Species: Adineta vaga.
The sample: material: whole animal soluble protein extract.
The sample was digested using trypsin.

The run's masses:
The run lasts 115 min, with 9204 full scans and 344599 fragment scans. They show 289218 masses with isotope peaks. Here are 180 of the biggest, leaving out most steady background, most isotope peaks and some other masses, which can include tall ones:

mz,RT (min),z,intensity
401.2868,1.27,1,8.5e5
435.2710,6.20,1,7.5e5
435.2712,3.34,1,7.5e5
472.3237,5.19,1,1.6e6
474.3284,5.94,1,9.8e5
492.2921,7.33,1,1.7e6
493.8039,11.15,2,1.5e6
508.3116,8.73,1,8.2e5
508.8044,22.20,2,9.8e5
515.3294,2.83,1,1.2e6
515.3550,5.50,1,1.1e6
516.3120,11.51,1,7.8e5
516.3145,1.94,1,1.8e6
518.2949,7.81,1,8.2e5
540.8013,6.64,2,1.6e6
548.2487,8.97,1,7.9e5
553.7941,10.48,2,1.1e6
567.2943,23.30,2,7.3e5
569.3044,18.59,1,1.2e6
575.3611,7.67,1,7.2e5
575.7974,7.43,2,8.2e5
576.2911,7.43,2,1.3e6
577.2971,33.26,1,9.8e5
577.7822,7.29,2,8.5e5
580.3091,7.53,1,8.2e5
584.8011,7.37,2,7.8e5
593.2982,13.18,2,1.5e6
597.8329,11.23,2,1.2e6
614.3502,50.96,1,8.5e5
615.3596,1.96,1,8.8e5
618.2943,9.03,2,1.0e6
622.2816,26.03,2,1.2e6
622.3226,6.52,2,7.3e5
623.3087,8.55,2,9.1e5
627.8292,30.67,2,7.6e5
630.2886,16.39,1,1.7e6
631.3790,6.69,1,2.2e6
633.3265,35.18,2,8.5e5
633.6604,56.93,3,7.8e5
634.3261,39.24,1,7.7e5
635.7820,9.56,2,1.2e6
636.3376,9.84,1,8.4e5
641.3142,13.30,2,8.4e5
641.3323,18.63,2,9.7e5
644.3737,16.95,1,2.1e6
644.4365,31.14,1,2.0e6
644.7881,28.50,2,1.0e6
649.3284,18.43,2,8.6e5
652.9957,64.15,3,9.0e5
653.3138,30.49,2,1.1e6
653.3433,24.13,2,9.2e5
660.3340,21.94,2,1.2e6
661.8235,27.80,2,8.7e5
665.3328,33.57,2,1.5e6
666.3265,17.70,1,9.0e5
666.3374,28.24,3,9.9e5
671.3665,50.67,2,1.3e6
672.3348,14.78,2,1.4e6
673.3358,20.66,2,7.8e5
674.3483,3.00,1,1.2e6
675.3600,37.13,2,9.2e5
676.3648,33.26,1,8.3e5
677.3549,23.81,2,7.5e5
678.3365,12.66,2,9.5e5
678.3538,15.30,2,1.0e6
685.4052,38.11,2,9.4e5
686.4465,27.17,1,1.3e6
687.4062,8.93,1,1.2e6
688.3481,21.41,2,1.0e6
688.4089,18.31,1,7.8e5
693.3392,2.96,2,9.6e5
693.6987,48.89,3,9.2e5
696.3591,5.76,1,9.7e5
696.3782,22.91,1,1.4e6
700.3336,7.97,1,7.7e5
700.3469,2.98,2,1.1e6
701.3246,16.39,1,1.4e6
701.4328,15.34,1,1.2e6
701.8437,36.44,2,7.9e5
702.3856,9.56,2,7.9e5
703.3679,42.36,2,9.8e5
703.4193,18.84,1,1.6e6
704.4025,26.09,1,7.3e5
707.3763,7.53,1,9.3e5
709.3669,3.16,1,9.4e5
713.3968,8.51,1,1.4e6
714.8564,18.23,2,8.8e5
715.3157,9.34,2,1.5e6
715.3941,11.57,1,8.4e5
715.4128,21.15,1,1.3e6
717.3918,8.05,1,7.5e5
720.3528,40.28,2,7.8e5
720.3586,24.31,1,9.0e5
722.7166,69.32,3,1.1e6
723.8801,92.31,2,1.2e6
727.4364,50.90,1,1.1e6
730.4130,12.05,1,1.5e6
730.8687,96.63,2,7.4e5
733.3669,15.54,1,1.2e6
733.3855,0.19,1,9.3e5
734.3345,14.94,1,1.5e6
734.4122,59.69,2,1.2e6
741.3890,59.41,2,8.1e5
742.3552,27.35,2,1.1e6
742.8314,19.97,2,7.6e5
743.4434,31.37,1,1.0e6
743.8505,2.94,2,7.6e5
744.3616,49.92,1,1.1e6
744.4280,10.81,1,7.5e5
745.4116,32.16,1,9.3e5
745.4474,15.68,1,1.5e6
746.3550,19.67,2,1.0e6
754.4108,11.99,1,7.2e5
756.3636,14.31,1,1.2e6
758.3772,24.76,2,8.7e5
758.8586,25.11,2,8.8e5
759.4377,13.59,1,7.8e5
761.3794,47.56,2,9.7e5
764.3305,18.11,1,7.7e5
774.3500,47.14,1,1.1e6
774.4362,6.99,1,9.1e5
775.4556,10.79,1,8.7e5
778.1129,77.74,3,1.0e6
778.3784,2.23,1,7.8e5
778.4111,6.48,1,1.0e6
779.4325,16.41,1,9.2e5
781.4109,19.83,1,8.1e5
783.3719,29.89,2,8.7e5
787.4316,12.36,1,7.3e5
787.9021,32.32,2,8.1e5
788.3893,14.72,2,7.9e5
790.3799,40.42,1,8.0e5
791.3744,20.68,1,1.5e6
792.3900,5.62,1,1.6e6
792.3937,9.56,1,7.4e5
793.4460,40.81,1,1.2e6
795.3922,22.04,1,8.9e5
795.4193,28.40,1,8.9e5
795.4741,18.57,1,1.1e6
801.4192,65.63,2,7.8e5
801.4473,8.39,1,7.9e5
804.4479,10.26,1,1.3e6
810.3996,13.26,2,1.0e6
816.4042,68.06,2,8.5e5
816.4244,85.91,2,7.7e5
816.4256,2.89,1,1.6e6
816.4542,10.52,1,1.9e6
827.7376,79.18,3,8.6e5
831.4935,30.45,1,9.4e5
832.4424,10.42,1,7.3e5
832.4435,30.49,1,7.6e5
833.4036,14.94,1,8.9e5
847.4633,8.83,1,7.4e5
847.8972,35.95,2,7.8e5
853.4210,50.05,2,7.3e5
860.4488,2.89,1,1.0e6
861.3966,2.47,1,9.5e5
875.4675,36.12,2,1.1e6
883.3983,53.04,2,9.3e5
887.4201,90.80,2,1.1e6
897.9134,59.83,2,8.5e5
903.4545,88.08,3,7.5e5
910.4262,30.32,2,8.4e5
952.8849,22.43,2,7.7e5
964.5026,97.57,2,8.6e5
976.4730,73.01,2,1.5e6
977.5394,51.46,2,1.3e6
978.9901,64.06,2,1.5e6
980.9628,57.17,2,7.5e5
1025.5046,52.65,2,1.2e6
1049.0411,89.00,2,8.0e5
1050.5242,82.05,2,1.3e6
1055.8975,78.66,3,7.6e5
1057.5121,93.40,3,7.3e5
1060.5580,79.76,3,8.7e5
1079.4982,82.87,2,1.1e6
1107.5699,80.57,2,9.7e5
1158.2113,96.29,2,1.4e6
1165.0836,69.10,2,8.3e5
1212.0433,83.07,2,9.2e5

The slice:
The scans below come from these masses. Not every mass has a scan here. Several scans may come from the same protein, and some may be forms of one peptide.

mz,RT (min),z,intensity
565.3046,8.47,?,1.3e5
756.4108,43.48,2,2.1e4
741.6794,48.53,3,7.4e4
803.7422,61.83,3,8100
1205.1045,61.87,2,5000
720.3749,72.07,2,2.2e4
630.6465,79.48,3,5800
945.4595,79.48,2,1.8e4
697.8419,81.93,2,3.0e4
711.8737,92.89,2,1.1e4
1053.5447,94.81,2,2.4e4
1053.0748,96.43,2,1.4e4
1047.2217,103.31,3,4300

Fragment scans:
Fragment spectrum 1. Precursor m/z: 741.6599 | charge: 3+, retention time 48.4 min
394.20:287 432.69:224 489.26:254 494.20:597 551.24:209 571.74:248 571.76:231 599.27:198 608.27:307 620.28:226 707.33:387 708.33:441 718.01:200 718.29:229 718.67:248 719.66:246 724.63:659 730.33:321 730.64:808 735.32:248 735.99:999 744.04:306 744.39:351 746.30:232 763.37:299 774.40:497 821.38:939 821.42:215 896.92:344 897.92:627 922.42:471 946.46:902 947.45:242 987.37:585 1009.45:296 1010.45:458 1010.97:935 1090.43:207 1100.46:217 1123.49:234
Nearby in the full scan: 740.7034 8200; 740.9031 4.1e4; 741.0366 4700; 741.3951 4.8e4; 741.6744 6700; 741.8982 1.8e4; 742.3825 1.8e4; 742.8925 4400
Peak annotations:
* 707.33 = y5
* 821.38 = y6 +N
* 922.42 = y7 +T
* 1009.45 = y8 +S
* 1123.49 = y9 +N
* 987.37 = b8
* 494.20 = b8^2
* 1100.46 = b9 +I
* 735.99 = precursor-NH3^3
Possible identities:
1) QDTDHFENINSTNWQSMR (confidence 90%)
Protein: Glutamate--cysteine ligase (EDS130_LOCUS6816, A0A813VI58, Adineta ricciae)

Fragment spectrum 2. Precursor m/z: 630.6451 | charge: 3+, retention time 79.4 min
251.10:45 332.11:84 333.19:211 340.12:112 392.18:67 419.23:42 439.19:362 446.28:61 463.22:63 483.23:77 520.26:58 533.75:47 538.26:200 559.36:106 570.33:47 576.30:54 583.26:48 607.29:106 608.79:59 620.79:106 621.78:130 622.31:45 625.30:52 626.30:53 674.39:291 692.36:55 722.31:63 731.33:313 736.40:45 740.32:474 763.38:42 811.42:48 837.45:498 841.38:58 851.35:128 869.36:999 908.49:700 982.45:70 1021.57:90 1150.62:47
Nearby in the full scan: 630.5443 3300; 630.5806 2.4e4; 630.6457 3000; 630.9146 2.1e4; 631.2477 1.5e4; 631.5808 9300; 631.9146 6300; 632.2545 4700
Peak annotations:
* 333.19 = y2 +WK
* 446.28 = y3 +L
* 559.36 = y4 +L
* 674.39 = y5 +D
* 837.45 = y6 +Y
* 419.23 = y6^2
* 908.49 = y7 +A
* 1021.57 = y8 +I
* 1150.62 = y9 +E
* 340.12 = b3 +HDS
* 439.19 = b4 +V
* 538.26 = b5 +V
* 625.30 = b6 +S
* 740.32 = b7 +D
* 869.36 = b8 +E
* 982.45 = b9 +I
* 520.26 = b5-H2O
* 607.29 = b6-H2O
* 722.31 = b7-H2O
* 851.35 = b8-H2O
* 332.11 = internal-SDE
* 392.18 = internal-YDL
* 463.22 = internal-IAYD
Possible identities:
1) HDSVVSDEIAYDLLWK (confidence 99%)
Protein: a variant or close relative of Glutamate--cysteine ligase (EDS130_LOCUS6816, A0A813VI58, Adineta ricciae)

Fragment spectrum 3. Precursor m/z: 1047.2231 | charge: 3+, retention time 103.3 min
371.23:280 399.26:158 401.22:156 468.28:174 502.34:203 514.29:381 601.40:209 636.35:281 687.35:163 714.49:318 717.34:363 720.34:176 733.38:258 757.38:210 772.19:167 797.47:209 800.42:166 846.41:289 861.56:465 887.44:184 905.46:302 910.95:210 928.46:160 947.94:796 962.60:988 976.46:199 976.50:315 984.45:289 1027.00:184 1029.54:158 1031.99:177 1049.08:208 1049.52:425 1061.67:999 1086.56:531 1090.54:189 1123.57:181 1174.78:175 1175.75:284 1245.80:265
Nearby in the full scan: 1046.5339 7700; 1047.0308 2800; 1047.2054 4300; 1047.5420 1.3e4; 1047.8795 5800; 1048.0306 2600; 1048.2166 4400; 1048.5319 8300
Peak annotations:
* 502.34 = y4
* 601.40 = y5 +V
* 714.49 = y6 +I
* 861.56 = y7 +F
* 962.60 = y8 +T
* 1061.67 = y9 +V
* 1245.80 = y11 +AL
* 1086.56 = b9
* 717.34 = b12^2 +MTD
* 947.94 = b16^2
* 514.29 = b4-H2O
Possible identities:
1) VEFRPSELQMTDFENAALVTFIVLLTR (confidence 90%)
Protein: Glutamate--cysteine ligase (EDS130_LOCUS6816, A0A813VI58, Adineta ricciae)

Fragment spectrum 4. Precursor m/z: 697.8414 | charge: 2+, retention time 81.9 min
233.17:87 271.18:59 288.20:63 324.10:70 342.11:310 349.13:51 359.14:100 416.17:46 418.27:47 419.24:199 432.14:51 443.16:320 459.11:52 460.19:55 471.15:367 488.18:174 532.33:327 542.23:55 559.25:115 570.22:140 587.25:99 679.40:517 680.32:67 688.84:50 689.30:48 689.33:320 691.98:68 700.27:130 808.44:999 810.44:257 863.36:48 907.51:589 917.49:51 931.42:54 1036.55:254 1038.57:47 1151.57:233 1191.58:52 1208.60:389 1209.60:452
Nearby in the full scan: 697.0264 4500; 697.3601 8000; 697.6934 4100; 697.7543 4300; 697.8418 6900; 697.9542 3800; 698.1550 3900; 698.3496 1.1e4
Peak annotations:
* 288.20 = y2 +VR(+14.02)
* 419.24 = y3 +M
* 532.33 = y4 +L
* 679.40 = y5 +F
* 808.44 = y6 +E
* 907.51 = y7 +V
* 1036.55 = y8 +E
* 1151.57 = y9 +D
* 1208.60 = y10 +G
* 359.14 = b3 +WGD
* 488.18 = b4 +E
* 587.25 = b5 +V
* 863.36 = b7 +EF
* 271.18 = y2-NH3
* 1191.58 = y10-NH3
* 460.19 = a4
* 559.25 = a5
* 688.84 = precursor-H2O^2
* 689.33 = precursor-NH3^2
* 1209.60 = y10 iso1
Possible identities:
1) WGDEVEFLMVR(+14.02) (confidence 60%)
2) WGDEVEFIMVR(+14.02) (confidence 25%)
Protein: Glutamate--cysteine ligase (EDS130_LOCUS6816, A0A813VI58, Adineta ricciae)

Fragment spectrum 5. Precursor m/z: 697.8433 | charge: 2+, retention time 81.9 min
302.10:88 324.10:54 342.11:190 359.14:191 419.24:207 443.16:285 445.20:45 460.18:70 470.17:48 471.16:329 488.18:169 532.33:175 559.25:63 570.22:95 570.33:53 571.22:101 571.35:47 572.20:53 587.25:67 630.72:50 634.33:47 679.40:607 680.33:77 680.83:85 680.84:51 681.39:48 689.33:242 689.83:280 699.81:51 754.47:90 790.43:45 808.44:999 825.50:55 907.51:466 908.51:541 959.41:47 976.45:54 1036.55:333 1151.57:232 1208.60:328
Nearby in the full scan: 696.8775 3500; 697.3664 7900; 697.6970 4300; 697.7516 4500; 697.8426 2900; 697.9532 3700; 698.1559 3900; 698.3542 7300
Peak annotations:
* 419.24 = y3 +MVR(+14.02)
* 532.33 = y4 +L
* 679.40 = y5 +F
* 808.44 = y6 +E
* 907.51 = y7 +V
* 1036.55 = y8 +E
* 1151.57 = y9 +D
* 1208.60 = y10 +G
* 359.14 = b3 +WGD
* 488.18 = b4 +E
* 587.25 = b5 +V
* 976.45 = b8 +EFL
* 790.43 = y6-H2O
* 470.17 = b4-H2O
* 460.18 = a4
* 559.25 = a5
* 689.33 = precursor-NH3^2
* 302.10 = internal-GDE
* 689.83 = precursor-NH3^2 iso1
Possible identities:
1) WGDEVEFLMVR(+14.02) (confidence 60%)
2) WGDEVEFIMVR(+14.02) (confidence 25%)
Protein: Glutamate--cysteine ligase (EDS130_LOCUS6816, A0A813VI58, Adineta ricciae)

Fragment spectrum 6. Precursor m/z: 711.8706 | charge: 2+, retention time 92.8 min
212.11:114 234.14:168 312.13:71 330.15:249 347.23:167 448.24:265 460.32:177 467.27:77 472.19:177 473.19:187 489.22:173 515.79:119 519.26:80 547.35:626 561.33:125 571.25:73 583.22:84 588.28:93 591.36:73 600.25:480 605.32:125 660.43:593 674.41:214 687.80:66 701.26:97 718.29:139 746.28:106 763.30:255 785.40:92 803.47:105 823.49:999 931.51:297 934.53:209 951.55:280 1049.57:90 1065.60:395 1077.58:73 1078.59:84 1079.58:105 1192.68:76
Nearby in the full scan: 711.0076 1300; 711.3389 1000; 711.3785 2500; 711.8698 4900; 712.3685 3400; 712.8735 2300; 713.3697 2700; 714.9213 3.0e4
Peak annotations:
* 234.14 = y2 +SK
* 347.23 = y3 +I
* 460.32 = y4 +L
* 547.35 = y5 +S
* 660.43 = y6 +L
* 823.49 = y7 +Y
* 951.55 = y8 +Q
* 1065.60 = y9 +N
* 472.19 = b4
* 600.25 = b5 +Q
* 763.30 = b6 +Y
* 934.53 = y8-NH3
* 467.27 = y8-H2O^2
* 583.22 = b5-NH3
* 746.28 = b6-NH3
* 330.15 = a3
Possible identities:
1) C(+39.99)TINQYLSLISK (confidence 70%)
Protein: a variant or close relative of Glutamate--cysteine ligase (EDS130_LOCUS6816, A0A813VI58, Adineta ricciae), if the peptide is right

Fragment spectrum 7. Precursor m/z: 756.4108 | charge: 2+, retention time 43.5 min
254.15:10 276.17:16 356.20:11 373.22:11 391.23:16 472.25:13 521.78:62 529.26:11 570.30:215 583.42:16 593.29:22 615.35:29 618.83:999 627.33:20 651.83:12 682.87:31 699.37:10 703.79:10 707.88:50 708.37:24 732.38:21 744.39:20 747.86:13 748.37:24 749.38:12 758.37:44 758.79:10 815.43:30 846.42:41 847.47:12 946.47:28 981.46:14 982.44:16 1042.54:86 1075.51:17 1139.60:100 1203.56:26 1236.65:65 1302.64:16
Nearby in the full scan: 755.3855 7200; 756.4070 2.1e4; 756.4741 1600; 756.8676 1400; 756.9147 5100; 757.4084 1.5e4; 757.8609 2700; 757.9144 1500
Peak annotations:
* 732.38 = y6
* 846.42 = y7 +N
* 1042.54 = y9 +PV
* 521.78 = y9^2
* 1139.60 = y10 +P
* 570.30 = y10^2
* 1236.65 = y11 +P
* 618.83 = y11^2
* 682.87 = y12^2 +K
* 276.17 = b2 +FK
* 373.22 = b3 +P
* 356.20 = b3-NH3
* 391.23 = internal-PPPV
Possible identities:
1) FKPPPVNSNIGWR (confidence 99%)
Protein: a variant or close relative of Glutamate--cysteine ligase (EDS130_LOCUS6816, A0A813VI58, Adineta ricciae)

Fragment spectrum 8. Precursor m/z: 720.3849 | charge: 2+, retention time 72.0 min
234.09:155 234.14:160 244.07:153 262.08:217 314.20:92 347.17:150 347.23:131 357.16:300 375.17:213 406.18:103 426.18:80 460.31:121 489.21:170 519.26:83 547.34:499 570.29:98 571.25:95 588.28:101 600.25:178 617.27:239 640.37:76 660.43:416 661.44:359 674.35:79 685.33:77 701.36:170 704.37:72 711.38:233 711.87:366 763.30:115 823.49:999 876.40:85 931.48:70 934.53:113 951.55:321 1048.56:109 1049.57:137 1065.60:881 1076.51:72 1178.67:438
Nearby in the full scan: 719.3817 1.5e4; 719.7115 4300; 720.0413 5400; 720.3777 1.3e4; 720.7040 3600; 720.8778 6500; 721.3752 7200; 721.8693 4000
Peak annotations:
* 234.14 = y2 +SK
* 347.23 = y3 +I
* 460.31 = y4 +L
* 547.34 = y5 +S
* 660.43 = y6 +L
* 823.49 = y7 +Y
* 951.55 = y8 +Q
* 1065.60 = y9 +N
* 1178.67 = y10 +I
* 640.37 = y11^2 +T
* 262.08 = b2 +C(+57.02)T
* 375.17 = b3 +I
* 489.21 = b4 +N
* 617.27 = b5 +Q
* 934.53 = y8-NH3
* 1048.56 = y9-NH3
* 244.07 = b2-H2O
* 357.16 = b3-H2O
* 600.25 = b5-NH3
* 763.30 = b6-NH3
* 876.40 = b7-NH3
* 1076.51 = b9-NH3
* 234.09 = a2
* 347.17 = a3
* 711.38 = precursor-H2O^2
* 711.87 = precursor-NH3^2
* 519.26 = internal-INQY
* 1049.57 = y9-NH3 iso1
Possible identities:
1) C(+57.02)TINQYLSLISK (confidence 99%)
Protein: a variant or close relative of Glutamate--cysteine ligase (EDS130_LOCUS6816, A0A813VI58, Adineta ricciae)

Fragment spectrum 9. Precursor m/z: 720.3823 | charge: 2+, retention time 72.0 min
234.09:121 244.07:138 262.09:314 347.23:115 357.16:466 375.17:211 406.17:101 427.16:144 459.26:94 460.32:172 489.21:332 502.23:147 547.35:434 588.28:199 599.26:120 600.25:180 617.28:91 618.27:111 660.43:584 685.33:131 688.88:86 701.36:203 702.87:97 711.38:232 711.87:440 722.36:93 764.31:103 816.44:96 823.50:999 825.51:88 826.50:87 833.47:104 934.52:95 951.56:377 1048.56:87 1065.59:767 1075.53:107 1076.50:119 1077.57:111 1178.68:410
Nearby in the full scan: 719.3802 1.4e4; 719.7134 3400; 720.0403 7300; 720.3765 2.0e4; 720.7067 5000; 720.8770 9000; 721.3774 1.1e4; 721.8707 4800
The same precursor as scan 8 and at about the same time. Recurring here: scan 8's y3, y4, y5, y6, y7, y8, y9 and y10.
Peak annotations:
* 347.23 = y3 +ISK
* 460.32 = y4 +L
* 547.35 = y5 +S
* 660.43 = y6 +L
* 823.50 = y7 +Y
* 951.56 = y8 +Q
* 1065.59 = y9 +N
* 1178.68 = y10 +I
* 262.09 = b2 +C(+57.02)T
* 375.17 = b3 +I
* 489.21 = b4 +N
* 934.52 = y8-NH3
* 1048.56 = y9-NH3
* 357.16 = b3-H2O
* 599.26 = b5-H2O
* 600.25 = b5-NH3
* 1075.53 = b9-H2O
* 1076.50 = b9-NH3
* 234.09 = a2
* 711.38 = precursor-H2O^2
* 711.87 = precursor-NH3^2
* 406.17 = internal-NQY
Possible identities:
1) C(+57.02)TINQYLSLISK (confidence 99%)
Protein: a variant or close relative of Glutamate--cysteine ligase (EDS130_LOCUS6816, A0A813VI58, Adineta ricciae)

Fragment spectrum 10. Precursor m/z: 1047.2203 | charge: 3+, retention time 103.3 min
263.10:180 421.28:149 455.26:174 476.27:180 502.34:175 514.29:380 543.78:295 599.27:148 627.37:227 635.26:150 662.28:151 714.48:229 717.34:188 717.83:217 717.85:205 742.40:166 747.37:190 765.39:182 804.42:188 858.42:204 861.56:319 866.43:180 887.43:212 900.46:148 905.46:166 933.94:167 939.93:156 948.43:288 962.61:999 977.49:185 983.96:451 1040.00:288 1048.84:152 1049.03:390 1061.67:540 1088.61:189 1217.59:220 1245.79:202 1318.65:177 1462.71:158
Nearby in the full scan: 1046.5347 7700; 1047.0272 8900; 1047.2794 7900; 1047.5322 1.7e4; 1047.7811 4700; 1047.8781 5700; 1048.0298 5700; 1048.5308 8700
Same precursor as scan 3 and at about the same time. Shared peaks include that scan's b12^2, y4, y6, y7, y8, y9 and y11.
Peak annotations:
* 502.34 = y4
* 714.48 = y6 +IV
* 861.56 = y7 +F
* 962.61 = y8 +T
* 1061.67 = y9 +V
* 1245.79 = y11 +AL
* 543.78 = b9^2
* 1217.59 = b10 +M
* 1318.65 = b11 +T
* 717.34 = b12^2 +D
* 1040.00 = b18^2
* 263.10 = internal-DF
* 717.85 = b12^2 iso1
Possible identities:
1) VEFRPSELQMTDFENAALVTFIVLLTR (confidence 90%)
Protein: Glutamate--cysteine ligase (EDS130_LOCUS6816, A0A813VI58, Adineta ricciae)

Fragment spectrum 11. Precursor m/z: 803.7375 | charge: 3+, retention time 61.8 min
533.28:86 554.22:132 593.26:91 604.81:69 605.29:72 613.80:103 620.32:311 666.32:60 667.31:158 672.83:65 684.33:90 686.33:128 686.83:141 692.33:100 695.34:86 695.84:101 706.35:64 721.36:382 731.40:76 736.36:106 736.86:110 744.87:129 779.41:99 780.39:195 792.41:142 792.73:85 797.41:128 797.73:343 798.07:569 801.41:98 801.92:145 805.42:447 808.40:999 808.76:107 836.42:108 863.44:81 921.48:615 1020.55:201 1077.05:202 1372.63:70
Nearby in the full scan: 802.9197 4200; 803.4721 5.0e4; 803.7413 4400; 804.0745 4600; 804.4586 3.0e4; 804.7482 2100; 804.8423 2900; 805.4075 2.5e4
Peak annotations:
* 533.28 = y4
* 620.32 = y5 +S
* 721.36 = y6 +T
* 808.40 = y7 +S
* 921.48 = y8 +L
* 1020.55 = y9 +V
* 863.44 = y15^2
* 1077.05 = y19^2
* 684.33 = b6
* 797.41 = b7 +L
* 613.80 = b11^2
* 695.34 = b12^2 +Y
* 744.87 = b13^2 +V
* 801.41 = b14^2 +L
* 554.22 = b5-NH3
* 666.32 = b6-H2O
* 667.31 = b6-NH3
* 779.41 = b7-H2O
* 780.39 = b7-NH3
* 836.42 = b8-H2O
* 605.29 = b11-NH3^2
* 1372.63 = b12-NH3
* 686.33 = b12-H2O^2
* 686.83 = b12-NH3^2
* 736.36 = b13-NH3^2
* 792.41 = b14-H2O^2
* 797.73 = precursor-H2O^3
* 798.07 = precursor-NH3^3
* 695.84 = b12^2 iso1
* 736.86 = b13-NH3^2 iso1
* 801.92 = b14^2 iso1
Possible identities:
1) QQGQELLGKDEYVLSTSNFPR (confidence 99%)
Protein: Glutamate--cysteine ligase (EDS130_LOCUS6816, A0A813VI58, Adineta ricciae)

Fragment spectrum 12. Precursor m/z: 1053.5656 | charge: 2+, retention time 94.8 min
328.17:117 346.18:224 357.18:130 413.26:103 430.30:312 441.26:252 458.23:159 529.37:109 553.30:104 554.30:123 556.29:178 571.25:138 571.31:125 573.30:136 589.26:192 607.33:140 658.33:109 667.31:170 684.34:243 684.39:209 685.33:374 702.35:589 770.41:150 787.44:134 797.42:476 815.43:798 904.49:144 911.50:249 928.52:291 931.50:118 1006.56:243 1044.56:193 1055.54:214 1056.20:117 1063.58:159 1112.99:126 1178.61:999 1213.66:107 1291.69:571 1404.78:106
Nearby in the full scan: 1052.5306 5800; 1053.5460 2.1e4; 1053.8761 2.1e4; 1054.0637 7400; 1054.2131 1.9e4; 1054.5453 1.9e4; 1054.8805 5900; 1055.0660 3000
Peak annotations:
* 430.30 = y4
* 529.37 = y5 +V
* 1006.56 = y9
* 1063.58 = y10 +G
* 1178.61 = y11 +N(+0.98)
* 1291.69 = y12 +I
* 1404.78 = y13 +I
* 931.50 = y17^2
* 346.18 = b3 +LMT
* 573.30 = b5 +IN
* 702.35 = b6 +E
* 815.43 = b7 +I
* 928.52 = b8 +I
* 328.17 = b3-H2O
* 441.26 = b4-H2O
* 684.34 = b6-H2O
* 685.33 = b6-NH3
* 797.42 = b7-H2O
* 787.44 = a7
* 1044.56 = precursor-H2O^2
* 357.18 = internal-INE
* 458.23 = internal-TINE
Possible identities:
1) LMTINEIIN(+0.98)GSNEFVGLLK (confidence 99%)
Protein: Glutamate--cysteine ligase (EDS130_LOCUS6816, A0A813VI58, Adineta ricciae)

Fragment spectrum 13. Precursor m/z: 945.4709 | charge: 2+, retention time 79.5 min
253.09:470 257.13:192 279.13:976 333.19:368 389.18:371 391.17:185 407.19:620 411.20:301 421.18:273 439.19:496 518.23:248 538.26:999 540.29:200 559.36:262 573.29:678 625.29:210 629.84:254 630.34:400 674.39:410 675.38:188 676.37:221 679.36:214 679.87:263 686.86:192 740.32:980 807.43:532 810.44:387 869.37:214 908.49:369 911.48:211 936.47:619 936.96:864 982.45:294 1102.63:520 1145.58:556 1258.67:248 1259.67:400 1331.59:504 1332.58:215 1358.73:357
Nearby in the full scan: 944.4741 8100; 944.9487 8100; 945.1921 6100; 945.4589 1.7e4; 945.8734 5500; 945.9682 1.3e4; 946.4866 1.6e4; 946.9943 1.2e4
The same neutral mass as scan 2, at another charge and at about the same time. Recurring here: scan 2's b6, b7, b8, b9, y2, y4, y5 and y7.
Peak annotations:
* 333.19 = y2 +WK
* 559.36 = y4 +LL
* 674.39 = y5 +D
* 908.49 = y7 +AY
* 253.09 = b2 +HD
* 439.19 = b4 +SV
* 538.26 = b5 +V
* 625.29 = b6 +S
* 740.32 = b7 +D
* 869.37 = b8 +E
* 982.45 = b9 +I
* 1331.59 = b12 +AYD
* 421.18 = b4-H2O
* 936.47 = precursor-H2O^2
* 936.96 = precursor-NH3^2
Possible identities:
1) HDSVVSDEIAYDLLWK (confidence 99%)
Protein: a variant or close relative of Glutamate--cysteine ligase (EDS130_LOCUS6816, A0A813VI58, Adineta ricciae)

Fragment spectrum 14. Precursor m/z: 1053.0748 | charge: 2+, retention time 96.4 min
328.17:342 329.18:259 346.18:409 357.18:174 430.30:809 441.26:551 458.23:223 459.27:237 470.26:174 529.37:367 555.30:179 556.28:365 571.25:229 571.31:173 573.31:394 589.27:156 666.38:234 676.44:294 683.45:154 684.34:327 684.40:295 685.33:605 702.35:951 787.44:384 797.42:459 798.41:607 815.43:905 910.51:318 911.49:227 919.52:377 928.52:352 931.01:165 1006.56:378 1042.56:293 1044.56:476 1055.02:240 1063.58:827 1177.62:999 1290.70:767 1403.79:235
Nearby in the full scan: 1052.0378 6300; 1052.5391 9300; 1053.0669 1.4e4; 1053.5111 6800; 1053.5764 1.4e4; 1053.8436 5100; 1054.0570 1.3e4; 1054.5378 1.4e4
Against scan 12, the neutral mass is about 0.98 Da lighter. Shared peaks include scan 12's b5, b6, b7, b8, y4, y5, y9 and y10. Shifted by that mass, divided by the ion's charge: that scan's y11 to 1177.62, y12 to 1290.70, y13 to 1403.79, y17^2 to 931.01.
Peak annotations:
* 430.30 = y4
* 529.37 = y5 +V
* 676.44 = y6 +F
* 919.52 = y8 +NE
* 1006.56 = y9 +S
* 1063.58 = y10 +G
* 1177.62 = y11 +N
* 1290.70 = y12 +I
* 1403.79 = y13 +I
* 931.01 = y17^2
* 346.18 = b3 +LMT
* 459.27 = b4 +I
* 573.31 = b5 +N
* 702.35 = b6 +E
* 815.43 = b7 +I
* 928.52 = b8 +I
* 1042.56 = b9 +N
* 328.17 = b3-H2O
* 441.26 = b4-H2O
* 556.28 = b5-NH3
* 684.34 = b6-H2O
* 685.33 = b6-NH3
* 797.42 = b7-H2O
* 798.41 = b7-NH3
* 910.51 = b8-H2O
* 911.49 = b8-NH3
* 787.44 = a7
* 1044.56 = precursor-NH3^2
* 329.18 = internal-TIN
* 357.18 = internal-INE
* 470.26 = internal-INEI
Possible identities:
1) LMTINEIINGSNEFVGLLK (confidence 99%)
Protein: Glutamate--cysteine ligase (EDS130_LOCUS6816, A0A813VI58, Adineta ricciae)

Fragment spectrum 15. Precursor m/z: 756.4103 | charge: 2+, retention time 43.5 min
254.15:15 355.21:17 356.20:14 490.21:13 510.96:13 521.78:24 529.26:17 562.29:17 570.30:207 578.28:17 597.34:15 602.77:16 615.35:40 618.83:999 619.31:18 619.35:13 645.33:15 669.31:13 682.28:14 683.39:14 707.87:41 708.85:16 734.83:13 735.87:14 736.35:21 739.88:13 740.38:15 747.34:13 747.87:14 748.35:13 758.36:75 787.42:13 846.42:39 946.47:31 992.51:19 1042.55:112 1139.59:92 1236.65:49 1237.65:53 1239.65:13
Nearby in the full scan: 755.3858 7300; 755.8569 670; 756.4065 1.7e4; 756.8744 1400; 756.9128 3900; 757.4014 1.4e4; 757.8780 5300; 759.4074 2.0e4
Same precursor as scan 7 and at about the same time. The peaks in common include that scan's y7, y9, y9^2, y10, y10^2, y11 and y11^2.
Peak annotations:
* 846.42 = y7
* 1042.55 = y9 +PV
* 521.78 = y9^2
* 1139.59 = y10 +P
* 570.30 = y10^2
* 1236.65 = y11 +P
* 618.83 = y11^2
* 355.21 = b3-H2O
* 356.20 = b3-NH3
* 1237.65 = y11 iso1
Possible identities:
1) FKPPPVNSNIGWR (confidence 90%)
Protein: a variant or close relative of Glutamate--cysteine ligase (EDS130_LOCUS6816, A0A813VI58, Adineta ricciae)

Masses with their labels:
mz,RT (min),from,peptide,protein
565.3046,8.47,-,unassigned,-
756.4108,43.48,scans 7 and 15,FKPPPVNSNIGWR,a variant or close relative of Glutamate--cysteine ligase (A0A813VI58)
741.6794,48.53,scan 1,QDTDHFENINSTNWQSMR,Glutamate--cysteine ligase (A0A813VI58)
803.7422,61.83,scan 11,QQGQELLGKDEYVLSTSNFPR,Glutamate--cysteine ligase (A0A813VI58)
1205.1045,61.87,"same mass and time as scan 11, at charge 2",QQGQELLGKDEYVLSTSNFPR,Glutamate--cysteine ligase (A0A813VI58)
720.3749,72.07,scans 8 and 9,C(+57.02)TINQYLSLISK,a variant or close relative of Glutamate--cysteine ligase (A0A813VI58)
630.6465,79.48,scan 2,HDSVVSDEIAYDLLWK,a variant or close relative of Glutamate--cysteine ligase (A0A813VI58)
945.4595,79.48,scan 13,HDSVVSDEIAYDLLWK,a variant or close relative of Glutamate--cysteine ligase (A0A813VI58)
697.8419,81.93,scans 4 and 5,WGDEVEFLMVR(+14.02) (I or L uncertain),Glutamate--cysteine ligase (A0A813VI58)
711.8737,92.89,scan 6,C(+39.99)TINQYLSLISK (uncertain),"a variant or close relative of Glutamate--cysteine ligase (A0A813VI58), if the peptide is right"
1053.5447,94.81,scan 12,LMTINEIIN(+0.98)GSNEFVGLLK,Glutamate--cysteine ligase (A0A813VI58)
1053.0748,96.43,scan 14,LMTINEIINGSNEFVGLLK,Glutamate--cysteine ligase (A0A813VI58)
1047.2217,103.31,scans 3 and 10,VEFRPSELQMTDFENAALVTFIVLLTR,Glutamate--cysteine ligase (A0A813VI58)

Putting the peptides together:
- Scans 1, 2, 3, 4, 5, 7, 8, 9, 10, 11, 12, 13, 14 and 15: 8 peptides of Glutamate--cysteine ligase (EDS130_LOCUS6816, A0A813VI58, Adineta ricciae) or of its close relatives. Scan 6 may belong here too.